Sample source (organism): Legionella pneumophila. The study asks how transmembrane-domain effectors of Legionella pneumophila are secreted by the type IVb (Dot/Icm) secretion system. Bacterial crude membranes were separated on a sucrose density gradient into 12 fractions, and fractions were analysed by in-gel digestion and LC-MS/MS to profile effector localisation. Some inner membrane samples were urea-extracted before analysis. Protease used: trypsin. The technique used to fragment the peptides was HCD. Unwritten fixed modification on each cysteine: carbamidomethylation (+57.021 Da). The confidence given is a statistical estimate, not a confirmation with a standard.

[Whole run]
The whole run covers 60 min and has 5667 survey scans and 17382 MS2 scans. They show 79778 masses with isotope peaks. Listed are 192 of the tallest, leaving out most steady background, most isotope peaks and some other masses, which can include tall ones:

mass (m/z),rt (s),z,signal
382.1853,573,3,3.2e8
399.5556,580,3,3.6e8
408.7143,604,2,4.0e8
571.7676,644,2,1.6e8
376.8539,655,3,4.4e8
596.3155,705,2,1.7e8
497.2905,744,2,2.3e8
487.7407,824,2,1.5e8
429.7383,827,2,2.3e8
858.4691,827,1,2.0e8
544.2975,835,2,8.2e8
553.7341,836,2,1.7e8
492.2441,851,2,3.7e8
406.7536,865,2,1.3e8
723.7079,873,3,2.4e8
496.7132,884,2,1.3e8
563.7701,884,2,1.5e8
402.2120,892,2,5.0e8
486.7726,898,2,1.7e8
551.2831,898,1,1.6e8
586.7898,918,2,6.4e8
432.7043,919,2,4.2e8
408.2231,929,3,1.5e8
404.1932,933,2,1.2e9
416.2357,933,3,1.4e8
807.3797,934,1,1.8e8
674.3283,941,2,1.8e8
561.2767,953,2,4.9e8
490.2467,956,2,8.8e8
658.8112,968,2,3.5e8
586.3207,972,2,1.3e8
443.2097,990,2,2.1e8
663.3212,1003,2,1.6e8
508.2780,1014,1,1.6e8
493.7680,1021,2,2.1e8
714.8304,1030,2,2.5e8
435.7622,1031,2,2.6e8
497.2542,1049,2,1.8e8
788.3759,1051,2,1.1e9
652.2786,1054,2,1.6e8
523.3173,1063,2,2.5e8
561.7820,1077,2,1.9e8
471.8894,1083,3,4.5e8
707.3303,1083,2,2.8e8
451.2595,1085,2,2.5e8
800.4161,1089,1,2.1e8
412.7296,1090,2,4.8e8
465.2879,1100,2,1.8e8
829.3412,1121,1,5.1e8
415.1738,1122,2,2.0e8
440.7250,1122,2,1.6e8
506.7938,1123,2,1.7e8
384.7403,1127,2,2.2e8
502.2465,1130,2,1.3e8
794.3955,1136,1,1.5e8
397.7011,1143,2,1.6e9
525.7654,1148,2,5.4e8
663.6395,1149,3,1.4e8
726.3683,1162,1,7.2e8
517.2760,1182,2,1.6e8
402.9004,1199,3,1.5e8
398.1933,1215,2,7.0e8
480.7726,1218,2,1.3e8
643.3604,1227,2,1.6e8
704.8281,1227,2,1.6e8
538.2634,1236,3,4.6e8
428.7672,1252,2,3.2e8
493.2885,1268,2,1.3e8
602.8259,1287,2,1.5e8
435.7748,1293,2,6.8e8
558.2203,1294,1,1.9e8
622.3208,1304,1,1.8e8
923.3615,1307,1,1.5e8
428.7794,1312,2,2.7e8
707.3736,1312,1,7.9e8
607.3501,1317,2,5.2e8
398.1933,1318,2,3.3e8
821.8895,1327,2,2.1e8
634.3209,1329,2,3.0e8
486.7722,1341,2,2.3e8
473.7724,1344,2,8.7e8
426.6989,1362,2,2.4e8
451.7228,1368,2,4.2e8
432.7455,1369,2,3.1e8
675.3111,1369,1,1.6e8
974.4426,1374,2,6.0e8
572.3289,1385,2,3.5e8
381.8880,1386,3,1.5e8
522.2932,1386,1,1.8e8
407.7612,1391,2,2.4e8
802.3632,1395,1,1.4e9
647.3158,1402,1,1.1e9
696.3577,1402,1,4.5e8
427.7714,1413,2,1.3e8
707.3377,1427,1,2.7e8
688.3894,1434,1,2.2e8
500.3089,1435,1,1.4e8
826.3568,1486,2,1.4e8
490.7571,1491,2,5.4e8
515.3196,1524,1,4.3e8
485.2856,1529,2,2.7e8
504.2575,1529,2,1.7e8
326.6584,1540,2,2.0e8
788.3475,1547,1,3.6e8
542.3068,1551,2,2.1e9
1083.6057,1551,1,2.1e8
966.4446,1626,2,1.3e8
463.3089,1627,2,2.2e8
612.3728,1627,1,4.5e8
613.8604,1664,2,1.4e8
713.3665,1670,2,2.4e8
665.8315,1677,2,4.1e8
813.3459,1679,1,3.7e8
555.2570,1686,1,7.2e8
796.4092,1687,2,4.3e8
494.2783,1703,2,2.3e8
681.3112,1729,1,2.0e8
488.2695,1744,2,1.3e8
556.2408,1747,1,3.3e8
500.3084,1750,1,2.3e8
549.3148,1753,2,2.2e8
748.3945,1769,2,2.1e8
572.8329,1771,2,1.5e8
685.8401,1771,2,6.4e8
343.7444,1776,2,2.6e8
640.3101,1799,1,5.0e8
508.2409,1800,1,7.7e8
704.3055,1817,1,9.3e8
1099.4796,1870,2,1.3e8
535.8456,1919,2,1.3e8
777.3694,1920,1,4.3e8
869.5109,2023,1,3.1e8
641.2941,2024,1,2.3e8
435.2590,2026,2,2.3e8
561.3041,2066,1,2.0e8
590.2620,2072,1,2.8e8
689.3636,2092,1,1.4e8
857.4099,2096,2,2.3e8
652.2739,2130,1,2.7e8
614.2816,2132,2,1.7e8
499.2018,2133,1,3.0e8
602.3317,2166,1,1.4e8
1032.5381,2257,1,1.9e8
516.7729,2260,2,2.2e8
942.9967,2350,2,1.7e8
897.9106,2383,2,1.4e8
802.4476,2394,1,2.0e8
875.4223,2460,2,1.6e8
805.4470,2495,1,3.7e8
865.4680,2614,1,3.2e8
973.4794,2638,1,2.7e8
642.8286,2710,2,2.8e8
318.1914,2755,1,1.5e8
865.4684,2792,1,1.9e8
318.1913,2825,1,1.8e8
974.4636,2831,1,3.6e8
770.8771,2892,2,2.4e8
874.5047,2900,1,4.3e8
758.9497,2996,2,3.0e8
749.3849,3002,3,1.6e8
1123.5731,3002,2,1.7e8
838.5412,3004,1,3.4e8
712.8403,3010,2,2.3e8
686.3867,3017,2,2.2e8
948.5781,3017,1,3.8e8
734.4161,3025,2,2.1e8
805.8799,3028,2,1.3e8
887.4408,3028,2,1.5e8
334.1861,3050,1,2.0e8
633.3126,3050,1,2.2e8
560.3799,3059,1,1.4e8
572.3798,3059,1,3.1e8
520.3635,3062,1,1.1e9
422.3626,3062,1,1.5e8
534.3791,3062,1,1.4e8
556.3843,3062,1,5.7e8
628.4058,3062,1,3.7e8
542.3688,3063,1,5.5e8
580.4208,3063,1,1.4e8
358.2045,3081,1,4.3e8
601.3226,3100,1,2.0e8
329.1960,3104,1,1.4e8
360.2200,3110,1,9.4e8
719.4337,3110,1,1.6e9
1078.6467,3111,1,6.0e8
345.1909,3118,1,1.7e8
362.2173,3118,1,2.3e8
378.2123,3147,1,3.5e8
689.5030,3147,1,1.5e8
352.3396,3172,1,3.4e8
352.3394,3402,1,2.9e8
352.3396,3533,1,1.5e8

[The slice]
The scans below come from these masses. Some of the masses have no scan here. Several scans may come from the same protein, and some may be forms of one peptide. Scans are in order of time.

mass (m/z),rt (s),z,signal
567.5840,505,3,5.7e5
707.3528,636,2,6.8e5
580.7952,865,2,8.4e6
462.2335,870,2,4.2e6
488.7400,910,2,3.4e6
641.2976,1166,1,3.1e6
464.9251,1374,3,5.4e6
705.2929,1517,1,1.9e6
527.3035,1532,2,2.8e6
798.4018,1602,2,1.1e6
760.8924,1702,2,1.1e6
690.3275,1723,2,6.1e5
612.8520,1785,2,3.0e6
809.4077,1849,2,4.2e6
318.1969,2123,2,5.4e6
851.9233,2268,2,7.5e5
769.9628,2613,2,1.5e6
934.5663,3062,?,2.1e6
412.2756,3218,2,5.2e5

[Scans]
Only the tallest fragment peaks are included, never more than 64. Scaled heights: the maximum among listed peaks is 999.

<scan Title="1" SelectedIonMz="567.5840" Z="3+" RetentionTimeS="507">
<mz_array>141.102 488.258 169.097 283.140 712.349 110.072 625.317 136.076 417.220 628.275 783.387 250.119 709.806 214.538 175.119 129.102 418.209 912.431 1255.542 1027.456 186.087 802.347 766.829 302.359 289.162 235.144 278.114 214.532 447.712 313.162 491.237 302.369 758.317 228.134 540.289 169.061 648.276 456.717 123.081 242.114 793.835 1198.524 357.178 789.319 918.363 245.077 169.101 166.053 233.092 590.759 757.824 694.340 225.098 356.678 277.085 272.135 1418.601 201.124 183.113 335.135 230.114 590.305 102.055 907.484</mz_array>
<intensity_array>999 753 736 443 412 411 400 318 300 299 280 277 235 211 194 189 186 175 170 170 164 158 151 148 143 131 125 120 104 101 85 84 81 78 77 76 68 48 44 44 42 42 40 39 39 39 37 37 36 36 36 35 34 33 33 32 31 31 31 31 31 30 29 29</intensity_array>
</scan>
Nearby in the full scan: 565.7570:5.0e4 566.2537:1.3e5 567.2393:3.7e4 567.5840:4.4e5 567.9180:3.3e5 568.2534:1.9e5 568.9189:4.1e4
Top hit: not identified

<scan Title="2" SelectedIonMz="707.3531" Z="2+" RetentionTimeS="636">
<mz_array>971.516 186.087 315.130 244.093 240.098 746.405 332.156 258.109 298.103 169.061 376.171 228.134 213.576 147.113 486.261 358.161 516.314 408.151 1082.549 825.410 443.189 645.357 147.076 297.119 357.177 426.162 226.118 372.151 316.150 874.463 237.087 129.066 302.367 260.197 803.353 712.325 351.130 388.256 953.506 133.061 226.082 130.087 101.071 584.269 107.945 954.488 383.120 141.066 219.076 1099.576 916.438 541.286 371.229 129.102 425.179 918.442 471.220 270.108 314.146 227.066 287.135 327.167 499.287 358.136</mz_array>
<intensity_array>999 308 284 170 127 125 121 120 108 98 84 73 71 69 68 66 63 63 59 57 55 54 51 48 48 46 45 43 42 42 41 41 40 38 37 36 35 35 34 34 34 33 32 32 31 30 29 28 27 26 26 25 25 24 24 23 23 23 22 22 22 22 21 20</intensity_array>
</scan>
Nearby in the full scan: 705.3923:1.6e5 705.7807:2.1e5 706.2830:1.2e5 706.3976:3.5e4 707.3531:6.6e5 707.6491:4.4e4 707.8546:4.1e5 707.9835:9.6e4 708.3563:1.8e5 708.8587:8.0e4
Top hit: ANEQPQTEQQLK
Match confidence: firm, 99%
Also possible: none close
Marked peaks: 971.516 = y8, 186.087 = b2, 315.130 = b3, 244.093 = internal NE, 240.098 = internal EQ-H2O, 746.405 = y6, 258.109 = internal EQ, 298.103 = b3-NH3, 169.061 = b2-NH3, 147.113 = y1, 486.261 = y8++, 516.314 = y4, 1082.549 = y9-NH3, 443.189 = b4, 645.357 = y5, 297.119 = b3-H2O, 426.162 = b4-NH3, 226.118 = internal QP, 372.151 = internal NEQ, 874.463 = y7, 260.197 = y2, 712.325 = internal PQTEQQ, 388.256 = y3, 953.506 = y8-H2O, 226.082 = internal NE-H2O, 130.087 = y1-NH3, 101.071 = imm(Q), 584.269 = internal PQTEQ, 954.488 = y8-NH3, 1099.576 = y9, 541.286 = y9-H2O++, 371.229 = y3-NH3, 129.102 = y1-H2O, 425.179 = b4-H2O, 287.135 = a3, 327.167 = internal PQT, 499.287 = y4-NH3

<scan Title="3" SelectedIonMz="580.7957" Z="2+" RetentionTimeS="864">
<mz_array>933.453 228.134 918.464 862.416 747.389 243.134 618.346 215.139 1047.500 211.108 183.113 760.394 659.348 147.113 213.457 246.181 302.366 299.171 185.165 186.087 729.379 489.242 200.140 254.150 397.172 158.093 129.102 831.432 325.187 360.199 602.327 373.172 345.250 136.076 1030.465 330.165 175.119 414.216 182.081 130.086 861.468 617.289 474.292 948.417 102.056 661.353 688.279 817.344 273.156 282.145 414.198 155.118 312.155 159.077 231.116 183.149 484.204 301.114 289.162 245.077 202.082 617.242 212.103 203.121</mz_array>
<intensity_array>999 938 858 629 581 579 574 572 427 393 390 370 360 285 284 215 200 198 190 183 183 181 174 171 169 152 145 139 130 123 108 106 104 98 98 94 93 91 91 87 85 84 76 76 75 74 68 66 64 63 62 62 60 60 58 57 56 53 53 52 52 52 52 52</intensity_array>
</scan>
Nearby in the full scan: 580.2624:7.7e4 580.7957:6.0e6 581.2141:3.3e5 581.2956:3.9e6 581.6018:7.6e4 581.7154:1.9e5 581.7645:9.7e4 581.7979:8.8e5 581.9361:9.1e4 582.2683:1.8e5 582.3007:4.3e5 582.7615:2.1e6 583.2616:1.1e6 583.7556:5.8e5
Top hit: LNADEGSEVVK
Match confidence: firm, 99%
Also possible: none close
Marked peaks: 933.453 = y9, 228.134 = b2, 862.416 = y8, 747.389 = y7, 618.346 = y6, 1047.500 = y10, 211.108 = b2-NH3, 147.113 = y1, 246.181 = y2, 299.171 = b3, 186.087 = internal NA, 729.379 = y7-H2O, 200.140 = a2, 397.172 = b4-NH3, 158.093 = internal NA-CO, 129.102 = y1-H2O, 373.172 = internal GSEV, 345.250 = y3, 1030.465 = y10-NH3, 130.086 = y1-NH3, 474.292 = y4, 102.056 = imm(E), 282.145 = b3-NH3, 414.198 = b4, 301.114 = internal NAD, 245.077 = internal DE

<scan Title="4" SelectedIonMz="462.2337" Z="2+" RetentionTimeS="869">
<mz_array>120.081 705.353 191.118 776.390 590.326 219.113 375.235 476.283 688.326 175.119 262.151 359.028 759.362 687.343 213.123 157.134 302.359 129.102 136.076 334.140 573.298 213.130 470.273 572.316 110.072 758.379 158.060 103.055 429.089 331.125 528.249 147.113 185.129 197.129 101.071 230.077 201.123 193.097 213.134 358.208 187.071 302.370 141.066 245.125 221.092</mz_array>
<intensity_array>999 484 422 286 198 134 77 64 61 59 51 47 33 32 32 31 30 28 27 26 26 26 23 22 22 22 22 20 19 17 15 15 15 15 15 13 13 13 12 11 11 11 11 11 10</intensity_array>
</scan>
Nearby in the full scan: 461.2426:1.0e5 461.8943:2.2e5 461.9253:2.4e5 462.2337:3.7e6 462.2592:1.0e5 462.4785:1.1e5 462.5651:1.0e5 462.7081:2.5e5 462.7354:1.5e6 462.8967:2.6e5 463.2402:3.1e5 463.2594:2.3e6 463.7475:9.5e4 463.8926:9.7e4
Top hit: FADNTLSR
Match confidence: firm, 99%
Also possible: none close
Marked peaks: 120.081 = imm(F), 705.353 = y6, 191.118 = a2, 776.390 = y7, 590.326 = y5, 219.113 = b2, 375.235 = y3, 476.283 = y4, 688.326 = y6-NH3, 175.119 = y1, 262.151 = y2, 759.362 = y7-NH3, 687.343 = y6-H2O, 334.140 = b3, 573.298 = y5-NH3, 572.316 = y5-H2O, 758.379 = y7-H2O, 331.125 = internal DNT, 230.077 = internal DN, 201.123 = internal LS, 358.208 = y3-NH3, 187.071 = internal AD, 245.125 = y2-NH3

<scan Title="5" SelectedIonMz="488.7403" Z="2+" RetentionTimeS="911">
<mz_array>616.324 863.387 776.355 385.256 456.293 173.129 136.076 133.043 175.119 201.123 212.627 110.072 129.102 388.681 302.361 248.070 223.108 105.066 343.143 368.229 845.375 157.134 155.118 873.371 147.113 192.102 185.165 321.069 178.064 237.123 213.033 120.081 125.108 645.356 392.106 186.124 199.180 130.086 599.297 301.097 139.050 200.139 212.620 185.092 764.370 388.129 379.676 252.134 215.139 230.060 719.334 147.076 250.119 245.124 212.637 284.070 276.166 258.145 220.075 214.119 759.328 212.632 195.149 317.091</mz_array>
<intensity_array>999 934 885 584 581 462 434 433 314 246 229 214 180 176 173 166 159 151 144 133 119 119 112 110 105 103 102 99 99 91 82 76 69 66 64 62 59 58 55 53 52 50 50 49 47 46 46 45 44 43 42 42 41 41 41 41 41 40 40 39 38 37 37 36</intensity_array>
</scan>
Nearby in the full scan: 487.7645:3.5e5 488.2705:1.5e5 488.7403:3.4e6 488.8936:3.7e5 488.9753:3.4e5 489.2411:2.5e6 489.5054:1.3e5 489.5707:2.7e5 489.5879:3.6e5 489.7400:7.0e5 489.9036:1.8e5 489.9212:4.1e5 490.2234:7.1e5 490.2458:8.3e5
Top hit: LSCCAPLR
Match confidence: firm, 99%
Also possible: none close
Marked peaks: 616.324 = y5, 863.387 = y7, 776.355 = y6, 385.256 = y3, 456.293 = y4, 173.129 = a2, 133.043 = imm(C(cam)), 175.119 = y1, 201.123 = b2, 388.681 = y6++, 248.070 = internal SC, 343.143 = b3-H2O, 368.229 = y3-NH3, 845.375 = y7-H2O, 321.069 = internal CC, 392.106 = internal CCA, 599.297 = y5-NH3, 230.060 = internal SC-H2O, 220.075 = internal SC-CO, 759.328 = y6-NH3

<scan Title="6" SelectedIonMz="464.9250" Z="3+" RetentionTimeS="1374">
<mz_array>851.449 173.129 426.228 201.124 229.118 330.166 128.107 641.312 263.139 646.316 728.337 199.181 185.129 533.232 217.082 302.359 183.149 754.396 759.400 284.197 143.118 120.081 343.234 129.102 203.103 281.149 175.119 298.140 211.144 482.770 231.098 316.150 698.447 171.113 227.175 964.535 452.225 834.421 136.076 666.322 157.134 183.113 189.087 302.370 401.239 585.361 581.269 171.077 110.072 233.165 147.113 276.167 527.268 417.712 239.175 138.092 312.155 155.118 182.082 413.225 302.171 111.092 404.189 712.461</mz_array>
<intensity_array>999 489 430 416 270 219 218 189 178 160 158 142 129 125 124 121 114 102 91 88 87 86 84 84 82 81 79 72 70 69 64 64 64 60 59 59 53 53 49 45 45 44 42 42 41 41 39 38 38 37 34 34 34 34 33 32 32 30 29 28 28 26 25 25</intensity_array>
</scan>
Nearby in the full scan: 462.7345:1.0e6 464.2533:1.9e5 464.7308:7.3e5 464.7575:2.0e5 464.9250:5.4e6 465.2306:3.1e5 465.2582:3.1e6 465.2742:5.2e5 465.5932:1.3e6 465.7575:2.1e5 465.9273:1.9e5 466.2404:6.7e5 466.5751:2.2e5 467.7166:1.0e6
Top hit: VTDIIPLNNHTR
Match confidence: firm, 99%
Also possible: none close
Marked peaks: 851.449 = y7, 173.129 = a2, 426.228 = y7++, 201.124 = b2, 229.118 = internal DI, 330.166 = internal TDI, 641.312 = y5, 199.181 = internal II-CO, 217.082 = internal TD, 183.149 = internal IP-CO, 754.396 = y6, 175.119 = y1, 298.140 = b3-H2O, 211.144 = internal IP, 482.770 = y8++, 316.150 = b3, 227.175 = internal II, 964.535 = y8, 834.421 = y7-NH3, 183.113 = b2-H2O, 189.087 = internal TD-CO, 110.072 = imm(H), 276.167 = y2, 527.268 = y4, 417.712 = y7-NH3++, 312.155 = y5-H2O++, 413.225 = y3

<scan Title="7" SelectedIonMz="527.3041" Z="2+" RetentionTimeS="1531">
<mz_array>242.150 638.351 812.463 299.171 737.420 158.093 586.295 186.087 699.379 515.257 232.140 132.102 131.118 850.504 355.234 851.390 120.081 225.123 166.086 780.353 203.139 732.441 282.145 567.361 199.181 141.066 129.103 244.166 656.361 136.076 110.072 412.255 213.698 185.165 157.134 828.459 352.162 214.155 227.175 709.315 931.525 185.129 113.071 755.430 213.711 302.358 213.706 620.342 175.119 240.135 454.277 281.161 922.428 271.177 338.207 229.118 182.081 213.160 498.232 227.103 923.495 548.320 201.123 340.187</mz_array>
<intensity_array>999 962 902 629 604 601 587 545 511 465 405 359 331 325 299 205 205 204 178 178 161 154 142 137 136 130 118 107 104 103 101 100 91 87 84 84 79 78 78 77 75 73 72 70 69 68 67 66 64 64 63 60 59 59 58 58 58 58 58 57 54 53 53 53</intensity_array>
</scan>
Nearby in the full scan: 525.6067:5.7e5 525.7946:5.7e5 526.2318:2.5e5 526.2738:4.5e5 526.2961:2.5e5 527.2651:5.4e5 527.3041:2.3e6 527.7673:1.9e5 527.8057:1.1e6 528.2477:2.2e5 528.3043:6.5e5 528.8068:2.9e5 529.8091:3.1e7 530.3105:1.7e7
Top hit: LQLIAPADGR
Match confidence: good, 90%
Also possible: none close
Marked peaks: 242.150 = b2, 812.463 = y8, 158.093 = y1-NH3, 586.295 = y6, 699.379 = y7, 515.257 = y5, 232.140 = y2, 355.234 = b3, 225.123 = b2-NH3, 199.181 = internal LI-CO, 157.134 = internal IA-CO, 214.155 = a2, 227.175 = internal LI, 185.129 = internal IA, 175.119 = y1, 240.135 = internal APA, 338.207 = b3-NH3, 498.232 = y5-NH3, 923.495 = y9-NH3

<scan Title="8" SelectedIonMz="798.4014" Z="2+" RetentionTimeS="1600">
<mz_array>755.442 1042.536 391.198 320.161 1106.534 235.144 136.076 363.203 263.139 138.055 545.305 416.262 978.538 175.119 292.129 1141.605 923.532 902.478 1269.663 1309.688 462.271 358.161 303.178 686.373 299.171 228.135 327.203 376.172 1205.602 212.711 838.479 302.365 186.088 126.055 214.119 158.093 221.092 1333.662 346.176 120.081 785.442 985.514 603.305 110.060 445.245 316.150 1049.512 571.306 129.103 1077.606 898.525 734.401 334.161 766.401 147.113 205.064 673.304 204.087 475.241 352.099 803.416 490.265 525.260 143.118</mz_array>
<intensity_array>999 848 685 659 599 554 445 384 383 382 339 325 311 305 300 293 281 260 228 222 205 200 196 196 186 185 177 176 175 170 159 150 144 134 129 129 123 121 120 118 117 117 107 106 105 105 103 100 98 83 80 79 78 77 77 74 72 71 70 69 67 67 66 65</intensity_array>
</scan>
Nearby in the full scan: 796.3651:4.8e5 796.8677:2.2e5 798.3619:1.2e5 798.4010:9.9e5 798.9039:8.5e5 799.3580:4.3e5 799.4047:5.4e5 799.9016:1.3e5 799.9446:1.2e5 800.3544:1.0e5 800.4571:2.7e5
Top hit: VYGAVGM(+15.99)M(+15.99)PIELQR
Match confidence: firm, 99%
Also possible: none close
Marked peaks: 755.442 = y6, 1042.536 = y9-CH4SO, 391.198 = b4, 320.161 = b3, 1106.534 = y9, 235.144 = a2, 136.076 = imm(Y), 363.203 = a4, 263.139 = b2, 545.305 = y4, 416.262 = y3, 175.119 = y1, 292.129 = internal YGA, 1141.605 = y10-CH4SO, 902.478 = y7, 1269.663 = y12-CH4SO, 462.271 = a5, 303.178 = y2, 228.135 = internal GAV, 1205.602 = y10, 838.479 = y7-CH4SO, 158.093 = y1-NH3, 221.092 = internal YG, 1333.662 = y12, 985.514 = y8-CH4SO, 603.305 = y10++, 1049.512 = y8, 571.306 = y10-CH4SO++, 766.401 = prec-CH4SO++, 205.064 = internal GM(+15.99), 352.099 = internal GM(+15.99)M(+15.99), 490.265 = b5, 525.260 = y8++

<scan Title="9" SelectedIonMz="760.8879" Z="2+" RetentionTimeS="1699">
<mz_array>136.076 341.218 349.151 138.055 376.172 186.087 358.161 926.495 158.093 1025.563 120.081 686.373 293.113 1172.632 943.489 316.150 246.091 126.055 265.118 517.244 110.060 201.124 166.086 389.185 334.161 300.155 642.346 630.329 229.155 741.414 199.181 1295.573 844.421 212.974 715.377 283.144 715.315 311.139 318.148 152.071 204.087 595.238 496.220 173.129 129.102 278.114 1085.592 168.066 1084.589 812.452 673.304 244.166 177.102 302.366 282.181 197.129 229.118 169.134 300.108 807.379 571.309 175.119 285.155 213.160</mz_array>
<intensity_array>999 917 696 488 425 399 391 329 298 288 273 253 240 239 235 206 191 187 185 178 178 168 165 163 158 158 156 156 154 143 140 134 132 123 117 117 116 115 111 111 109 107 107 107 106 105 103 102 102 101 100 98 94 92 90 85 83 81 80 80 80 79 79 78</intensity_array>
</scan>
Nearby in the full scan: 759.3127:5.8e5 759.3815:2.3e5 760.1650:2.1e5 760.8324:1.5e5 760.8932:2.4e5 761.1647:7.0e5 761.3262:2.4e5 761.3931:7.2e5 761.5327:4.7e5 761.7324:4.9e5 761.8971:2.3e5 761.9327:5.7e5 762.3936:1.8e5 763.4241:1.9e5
Top hit: NAYFVNAVATEPPK
Match confidence: good, 90%
Also possible: none close
Marked peaks: 136.076 = imm(Y), 341.218 = y3, 349.151 = b3, 186.087 = b2, 926.495 = y9, 158.093 = a2, 1025.563 = y10, 120.081 = imm(F), 1172.632 = y11, 642.346 = y6, 741.414 = y7, 283.144 = internal YF-CO, 311.139 = internal YF, 496.220 = b4, 129.102 = y1-H2O, 812.452 = y8, 244.166 = y2, 571.309 = y5, 285.155 = internal VNA

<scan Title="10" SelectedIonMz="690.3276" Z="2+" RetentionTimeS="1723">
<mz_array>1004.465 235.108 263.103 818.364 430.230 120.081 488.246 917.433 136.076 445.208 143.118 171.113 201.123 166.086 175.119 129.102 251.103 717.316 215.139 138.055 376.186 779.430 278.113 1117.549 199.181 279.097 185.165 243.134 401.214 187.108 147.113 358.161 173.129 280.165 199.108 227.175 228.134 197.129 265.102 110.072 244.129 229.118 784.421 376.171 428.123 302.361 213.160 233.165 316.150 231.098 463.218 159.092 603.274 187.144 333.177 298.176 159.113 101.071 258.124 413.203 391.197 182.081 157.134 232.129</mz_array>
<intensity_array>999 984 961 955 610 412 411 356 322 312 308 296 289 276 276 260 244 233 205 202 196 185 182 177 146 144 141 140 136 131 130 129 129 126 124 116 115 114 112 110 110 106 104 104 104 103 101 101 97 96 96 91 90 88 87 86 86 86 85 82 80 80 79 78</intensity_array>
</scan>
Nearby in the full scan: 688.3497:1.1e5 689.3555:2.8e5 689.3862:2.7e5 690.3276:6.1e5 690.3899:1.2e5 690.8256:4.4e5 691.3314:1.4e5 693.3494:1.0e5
Top hit: DFLSVTNDSPER
Match confidence: firm, 99%
Also possible: none close
Marked peaks: 1004.465 = y9, 235.108 = a2, 263.103 = b2, 818.364 = y7, 120.081 = imm(F), 488.246 = y4, 917.433 = y8, 445.208 = b4-H2O, 201.123 = internal LS, 175.119 = y1, 717.316 = y6, 376.186 = b3, 1117.549 = y10, 401.214 = y3, 187.108 = internal SV, 173.129 = internal LS-CO, 463.218 = b4, 603.274 = y5, 159.113 = internal SV-CO

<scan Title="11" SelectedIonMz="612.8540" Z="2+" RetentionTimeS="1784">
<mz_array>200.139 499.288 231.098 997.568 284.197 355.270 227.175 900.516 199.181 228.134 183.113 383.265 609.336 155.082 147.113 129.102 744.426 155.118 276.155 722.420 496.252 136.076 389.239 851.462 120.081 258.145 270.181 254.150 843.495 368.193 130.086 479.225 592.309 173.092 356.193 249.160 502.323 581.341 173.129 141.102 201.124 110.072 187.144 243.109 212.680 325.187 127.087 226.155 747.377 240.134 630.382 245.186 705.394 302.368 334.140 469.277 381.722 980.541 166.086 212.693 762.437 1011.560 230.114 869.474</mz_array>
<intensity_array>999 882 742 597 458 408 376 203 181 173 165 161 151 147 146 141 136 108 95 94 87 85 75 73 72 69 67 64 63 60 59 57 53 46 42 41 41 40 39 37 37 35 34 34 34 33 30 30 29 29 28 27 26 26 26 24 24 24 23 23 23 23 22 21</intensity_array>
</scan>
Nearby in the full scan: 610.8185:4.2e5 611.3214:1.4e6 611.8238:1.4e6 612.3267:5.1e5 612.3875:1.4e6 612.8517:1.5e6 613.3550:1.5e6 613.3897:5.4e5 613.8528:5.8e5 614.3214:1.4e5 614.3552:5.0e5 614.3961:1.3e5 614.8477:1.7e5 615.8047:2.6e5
Top hit: NLPGVNQIIEK
Match confidence: firm, 99%
Also possible: none close
Marked peaks: 200.139 = a2, 499.288 = y9++, 997.568 = y9, 227.175 = internal II, 900.516 = y8, 199.181 = internal II-CO, 228.134 = b2, 609.336 = internal PGVNQI, 155.082 = internal PG, 147.113 = y1, 129.102 = y1-H2O, 744.426 = y6, 276.155 = y2, 496.252 = internal PGVNQ, 389.239 = y3, 258.145 = y2-H2O, 254.150 = internal PGV, 843.495 = y7, 368.193 = internal PGVN, 130.086 = y1-NH3, 356.193 = internal NQI, 502.323 = y4, 243.109 = internal NQ, 325.187 = b3, 127.087 = internal PG-CO, 630.382 = y5, 469.277 = internal NQII, 980.541 = y9-NH3

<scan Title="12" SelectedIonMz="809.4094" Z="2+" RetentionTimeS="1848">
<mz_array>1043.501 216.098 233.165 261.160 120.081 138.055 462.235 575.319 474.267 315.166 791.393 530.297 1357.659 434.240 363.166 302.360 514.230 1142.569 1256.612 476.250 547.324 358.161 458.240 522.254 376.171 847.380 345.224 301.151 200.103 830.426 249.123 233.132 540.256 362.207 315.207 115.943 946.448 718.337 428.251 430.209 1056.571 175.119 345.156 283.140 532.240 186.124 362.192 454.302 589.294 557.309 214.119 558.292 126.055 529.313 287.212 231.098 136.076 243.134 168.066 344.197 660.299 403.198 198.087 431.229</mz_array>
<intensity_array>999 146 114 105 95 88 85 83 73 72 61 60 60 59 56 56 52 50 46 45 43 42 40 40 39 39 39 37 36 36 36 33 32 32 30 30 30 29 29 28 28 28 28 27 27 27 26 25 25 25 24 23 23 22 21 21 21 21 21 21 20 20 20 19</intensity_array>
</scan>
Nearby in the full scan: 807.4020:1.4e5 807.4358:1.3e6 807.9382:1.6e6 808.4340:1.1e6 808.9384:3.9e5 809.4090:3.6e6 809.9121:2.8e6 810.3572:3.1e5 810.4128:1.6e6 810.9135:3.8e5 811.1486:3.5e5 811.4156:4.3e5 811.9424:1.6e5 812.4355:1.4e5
Top hit: IFTNVPVEEDEGLR
Match confidence: firm, 99%
Also possible: none close
Marked peaks: 1043.501 = y9, 216.098 = internal TN, 233.165 = a2, 261.160 = b2, 120.081 = imm(F), 462.235 = internal FTNV, 575.319 = b5, 474.267 = y4, 315.166 = internal TNV, 1357.659 = y12, 363.166 = internal FTN, 1142.569 = y10, 1256.612 = y11, 476.250 = b4, 547.324 = a5, 358.161 = internal VEE, 458.240 = b4-H2O, 522.254 = y9++, 847.380 = y7, 345.224 = y3, 249.123 = internal FT, 362.207 = b3, 946.448 = y8, 718.337 = y6, 175.119 = y1, 345.156 = internal FTN-H2O, 186.124 = internal NV-CO, 589.294 = y5, 557.309 = b5-H2O, 214.119 = internal NV, 558.292 = b5-NH3, 344.197 = b3-H2O, 198.087 = internal TN-H2O

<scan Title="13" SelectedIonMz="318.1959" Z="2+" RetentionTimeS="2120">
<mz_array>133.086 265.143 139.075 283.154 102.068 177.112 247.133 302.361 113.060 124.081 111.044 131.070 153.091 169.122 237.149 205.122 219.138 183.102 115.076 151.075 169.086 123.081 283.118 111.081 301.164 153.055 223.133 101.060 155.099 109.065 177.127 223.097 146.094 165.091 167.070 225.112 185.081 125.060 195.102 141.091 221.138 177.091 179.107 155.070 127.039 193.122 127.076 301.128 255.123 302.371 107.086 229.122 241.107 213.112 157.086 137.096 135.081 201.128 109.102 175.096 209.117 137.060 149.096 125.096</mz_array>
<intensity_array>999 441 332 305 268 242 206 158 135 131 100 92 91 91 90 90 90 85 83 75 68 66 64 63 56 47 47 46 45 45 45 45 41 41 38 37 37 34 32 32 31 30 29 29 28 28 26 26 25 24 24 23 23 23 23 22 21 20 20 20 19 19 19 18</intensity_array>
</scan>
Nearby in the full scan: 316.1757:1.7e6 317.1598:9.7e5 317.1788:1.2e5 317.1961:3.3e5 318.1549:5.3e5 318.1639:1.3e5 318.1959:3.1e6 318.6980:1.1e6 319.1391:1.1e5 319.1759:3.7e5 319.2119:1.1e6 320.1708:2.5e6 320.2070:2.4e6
Top hit: not identified

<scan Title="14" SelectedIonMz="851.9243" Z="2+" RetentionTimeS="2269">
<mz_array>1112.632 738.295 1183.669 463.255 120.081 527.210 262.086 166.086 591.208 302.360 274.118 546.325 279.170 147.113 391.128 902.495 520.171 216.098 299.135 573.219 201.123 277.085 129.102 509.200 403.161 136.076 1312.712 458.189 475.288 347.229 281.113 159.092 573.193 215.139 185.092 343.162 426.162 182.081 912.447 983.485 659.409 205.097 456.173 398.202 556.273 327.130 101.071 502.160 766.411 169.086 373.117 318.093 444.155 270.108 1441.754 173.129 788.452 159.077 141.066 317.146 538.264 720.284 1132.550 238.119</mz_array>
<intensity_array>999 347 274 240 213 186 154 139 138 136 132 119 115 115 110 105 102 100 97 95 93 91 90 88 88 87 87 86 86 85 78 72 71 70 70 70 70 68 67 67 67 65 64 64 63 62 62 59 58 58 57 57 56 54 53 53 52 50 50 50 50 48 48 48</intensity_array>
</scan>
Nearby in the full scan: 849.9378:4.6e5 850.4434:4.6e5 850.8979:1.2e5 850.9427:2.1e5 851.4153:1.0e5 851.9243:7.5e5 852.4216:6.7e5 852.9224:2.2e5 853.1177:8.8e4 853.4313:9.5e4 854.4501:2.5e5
Top hit: GGM(+15.99)EEAPLNELAQSIK
Match confidence: firm, 99%
Also possible: none close
Marked peaks: 1112.632 = y10, 1183.669 = y11, 527.210 = b6-CH4SO, 262.086 = b3, 591.208 = b6, 546.325 = y5, 147.113 = y1, 391.128 = b4, 902.495 = y8, 520.171 = b5, 129.102 = y1-H2O, 1312.712 = y12, 475.288 = y4, 347.229 = y3, 573.193 = b6-H2O, 659.409 = y6, 456.173 = b5-CH4SO, 327.130 = b4-CH4SO, 101.071 = imm(Q), 502.160 = b5-H2O, 373.117 = b4-H2O, 1441.754 = y13, 788.452 = y7

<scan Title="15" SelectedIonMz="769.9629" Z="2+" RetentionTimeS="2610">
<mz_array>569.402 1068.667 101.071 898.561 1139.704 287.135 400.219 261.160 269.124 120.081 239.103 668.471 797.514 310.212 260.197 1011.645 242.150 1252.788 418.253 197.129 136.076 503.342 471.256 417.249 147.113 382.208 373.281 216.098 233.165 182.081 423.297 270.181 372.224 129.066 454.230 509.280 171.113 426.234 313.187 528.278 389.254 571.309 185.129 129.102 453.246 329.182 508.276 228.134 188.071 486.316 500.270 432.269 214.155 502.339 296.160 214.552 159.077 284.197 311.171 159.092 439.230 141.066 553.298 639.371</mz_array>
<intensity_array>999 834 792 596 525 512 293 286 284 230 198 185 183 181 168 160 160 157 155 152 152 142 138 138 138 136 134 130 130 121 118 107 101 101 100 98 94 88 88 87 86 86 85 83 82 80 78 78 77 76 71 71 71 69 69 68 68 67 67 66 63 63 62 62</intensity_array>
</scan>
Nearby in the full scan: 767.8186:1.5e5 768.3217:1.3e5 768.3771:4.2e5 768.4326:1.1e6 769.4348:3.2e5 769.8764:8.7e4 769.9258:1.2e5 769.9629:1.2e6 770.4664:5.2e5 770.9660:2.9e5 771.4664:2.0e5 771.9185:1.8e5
Top hit: ASQLAGLTEVPVILK
Match confidence: firm, 99%
Also possible: none close
Marked peaks: 569.402 = y5, 1068.667 = y10, 101.071 = imm(Q), 898.561 = y8, 1139.704 = y11, 287.135 = b3, 400.219 = b4, 269.124 = b3-H2O, 668.471 = y6, 797.514 = y7, 310.212 = internal PVI, 260.197 = y2, 1011.645 = y9, 242.150 = internal QL, 1252.788 = y12, 197.129 = internal VP, 471.256 = b5, 147.113 = y1, 382.208 = b4-H2O, 373.281 = y3, 216.098 = internal SQ, 423.297 = internal PVIL, 372.224 = a4, 129.066 = internal AG, 454.230 = b5-NH3, 171.113 = internal GL, 313.187 = internal QLA, 528.278 = b6, 185.129 = internal LA, 129.102 = y1-H2O, 453.246 = b5-H2O, 329.182 = internal SQL, 214.155 = internal QL-CO, 159.077 = b2, 311.171 = internal SQL-H2O, 141.066 = b2-H2O

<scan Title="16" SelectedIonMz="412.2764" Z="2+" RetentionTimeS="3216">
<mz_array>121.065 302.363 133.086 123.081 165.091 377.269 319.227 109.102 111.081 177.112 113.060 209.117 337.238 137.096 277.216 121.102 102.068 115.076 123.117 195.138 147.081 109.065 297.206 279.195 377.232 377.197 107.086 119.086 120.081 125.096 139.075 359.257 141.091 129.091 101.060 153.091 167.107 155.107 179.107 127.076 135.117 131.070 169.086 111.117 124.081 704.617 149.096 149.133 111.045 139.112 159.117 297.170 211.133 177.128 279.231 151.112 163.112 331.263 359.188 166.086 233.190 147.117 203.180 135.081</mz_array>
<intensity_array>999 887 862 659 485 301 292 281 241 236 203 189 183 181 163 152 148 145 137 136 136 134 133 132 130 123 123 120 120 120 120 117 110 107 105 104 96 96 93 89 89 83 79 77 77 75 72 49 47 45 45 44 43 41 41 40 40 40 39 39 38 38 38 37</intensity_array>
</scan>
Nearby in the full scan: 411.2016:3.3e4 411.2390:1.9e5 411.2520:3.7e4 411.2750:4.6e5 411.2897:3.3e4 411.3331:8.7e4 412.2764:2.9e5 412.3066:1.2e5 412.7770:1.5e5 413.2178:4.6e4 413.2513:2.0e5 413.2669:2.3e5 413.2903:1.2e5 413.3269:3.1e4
Top hit: unassigned

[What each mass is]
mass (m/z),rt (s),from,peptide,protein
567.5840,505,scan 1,no label,-
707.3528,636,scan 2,ANEQPQTEQQLK,Probable chromosome-partitioning protein ParB (A0A378KGY6)
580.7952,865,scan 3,LNADEGSEVVK,Efflux RND transporter periplasmic adaptor subunit (A0AAN5Q124)
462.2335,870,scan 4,FADNTLSR,cadA1
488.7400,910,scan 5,LSCCAPLR,Efflux RND transporter periplasmic adaptor subunit (A0AAN5Q124)
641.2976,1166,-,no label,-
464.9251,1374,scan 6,VTDIIPLNNHTR,cadA1
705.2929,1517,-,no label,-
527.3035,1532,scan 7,LQLIAPADGR,Efflux RND transporter periplasmic adaptor subunit (A0AAN5Q124)
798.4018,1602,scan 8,VYGAVGM(+15.99)M(+15.99)PIELQR,lpg2176
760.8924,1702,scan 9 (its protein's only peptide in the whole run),NAYFVNAVATEPPK,DotI/IcmL family type IV secretion protein (A0AAP3HBM0) (rests on one peptide)
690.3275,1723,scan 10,DFLSVTNDSPER,lpg2176 (or a close relative)
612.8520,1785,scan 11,NLPGVNQIIEK,lpg2176 (or a close relative)
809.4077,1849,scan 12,IFTNVPVEEDEGLR,lpg2176
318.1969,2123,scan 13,no label,-
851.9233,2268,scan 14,GGM(+15.99)EEAPLNELAQSIK,Probable chromosome-partitioning protein ParB (A0A378KGY6)
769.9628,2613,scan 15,ASQLAGLTEVPVILK,Probable chromosome-partitioning protein ParB (A0A378KGY6)
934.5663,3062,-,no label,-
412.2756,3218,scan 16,no label,-

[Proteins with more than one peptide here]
- Scans 2, 14 and 15: 3 peptides of Probable chromosome-partitioning protein ParB (spo0J_2, A0A378KGY6). These scans cover residues 25-36, 51-66 and 95-109 of its 299 residues.
- Scans 3, 5 and 7: 3 peptides of Efflux RND transporter periplasmic adaptor subunit (JBK99_10345, A0AAN5Q124). These scans cover residues 69-79, 150-159 and 180-187 of its 338 residues.
- Scans 4 and 6: 2 peptides of P-type Zn(2+) transporter (cadA1, Q8RNN5). These scans cover residues 217-224 and 343-354 of its 635 residues.
- Scans 8, 10, 11 and 12: 4 peptides of Probable sphingosine-1-phosphate lyase (lpg2176, Q5ZTI6). These scans cover residues 73-83, 133-144, 543-556 and 579-592 of its 601 residues. 2 of the peptides could also come from a close relative.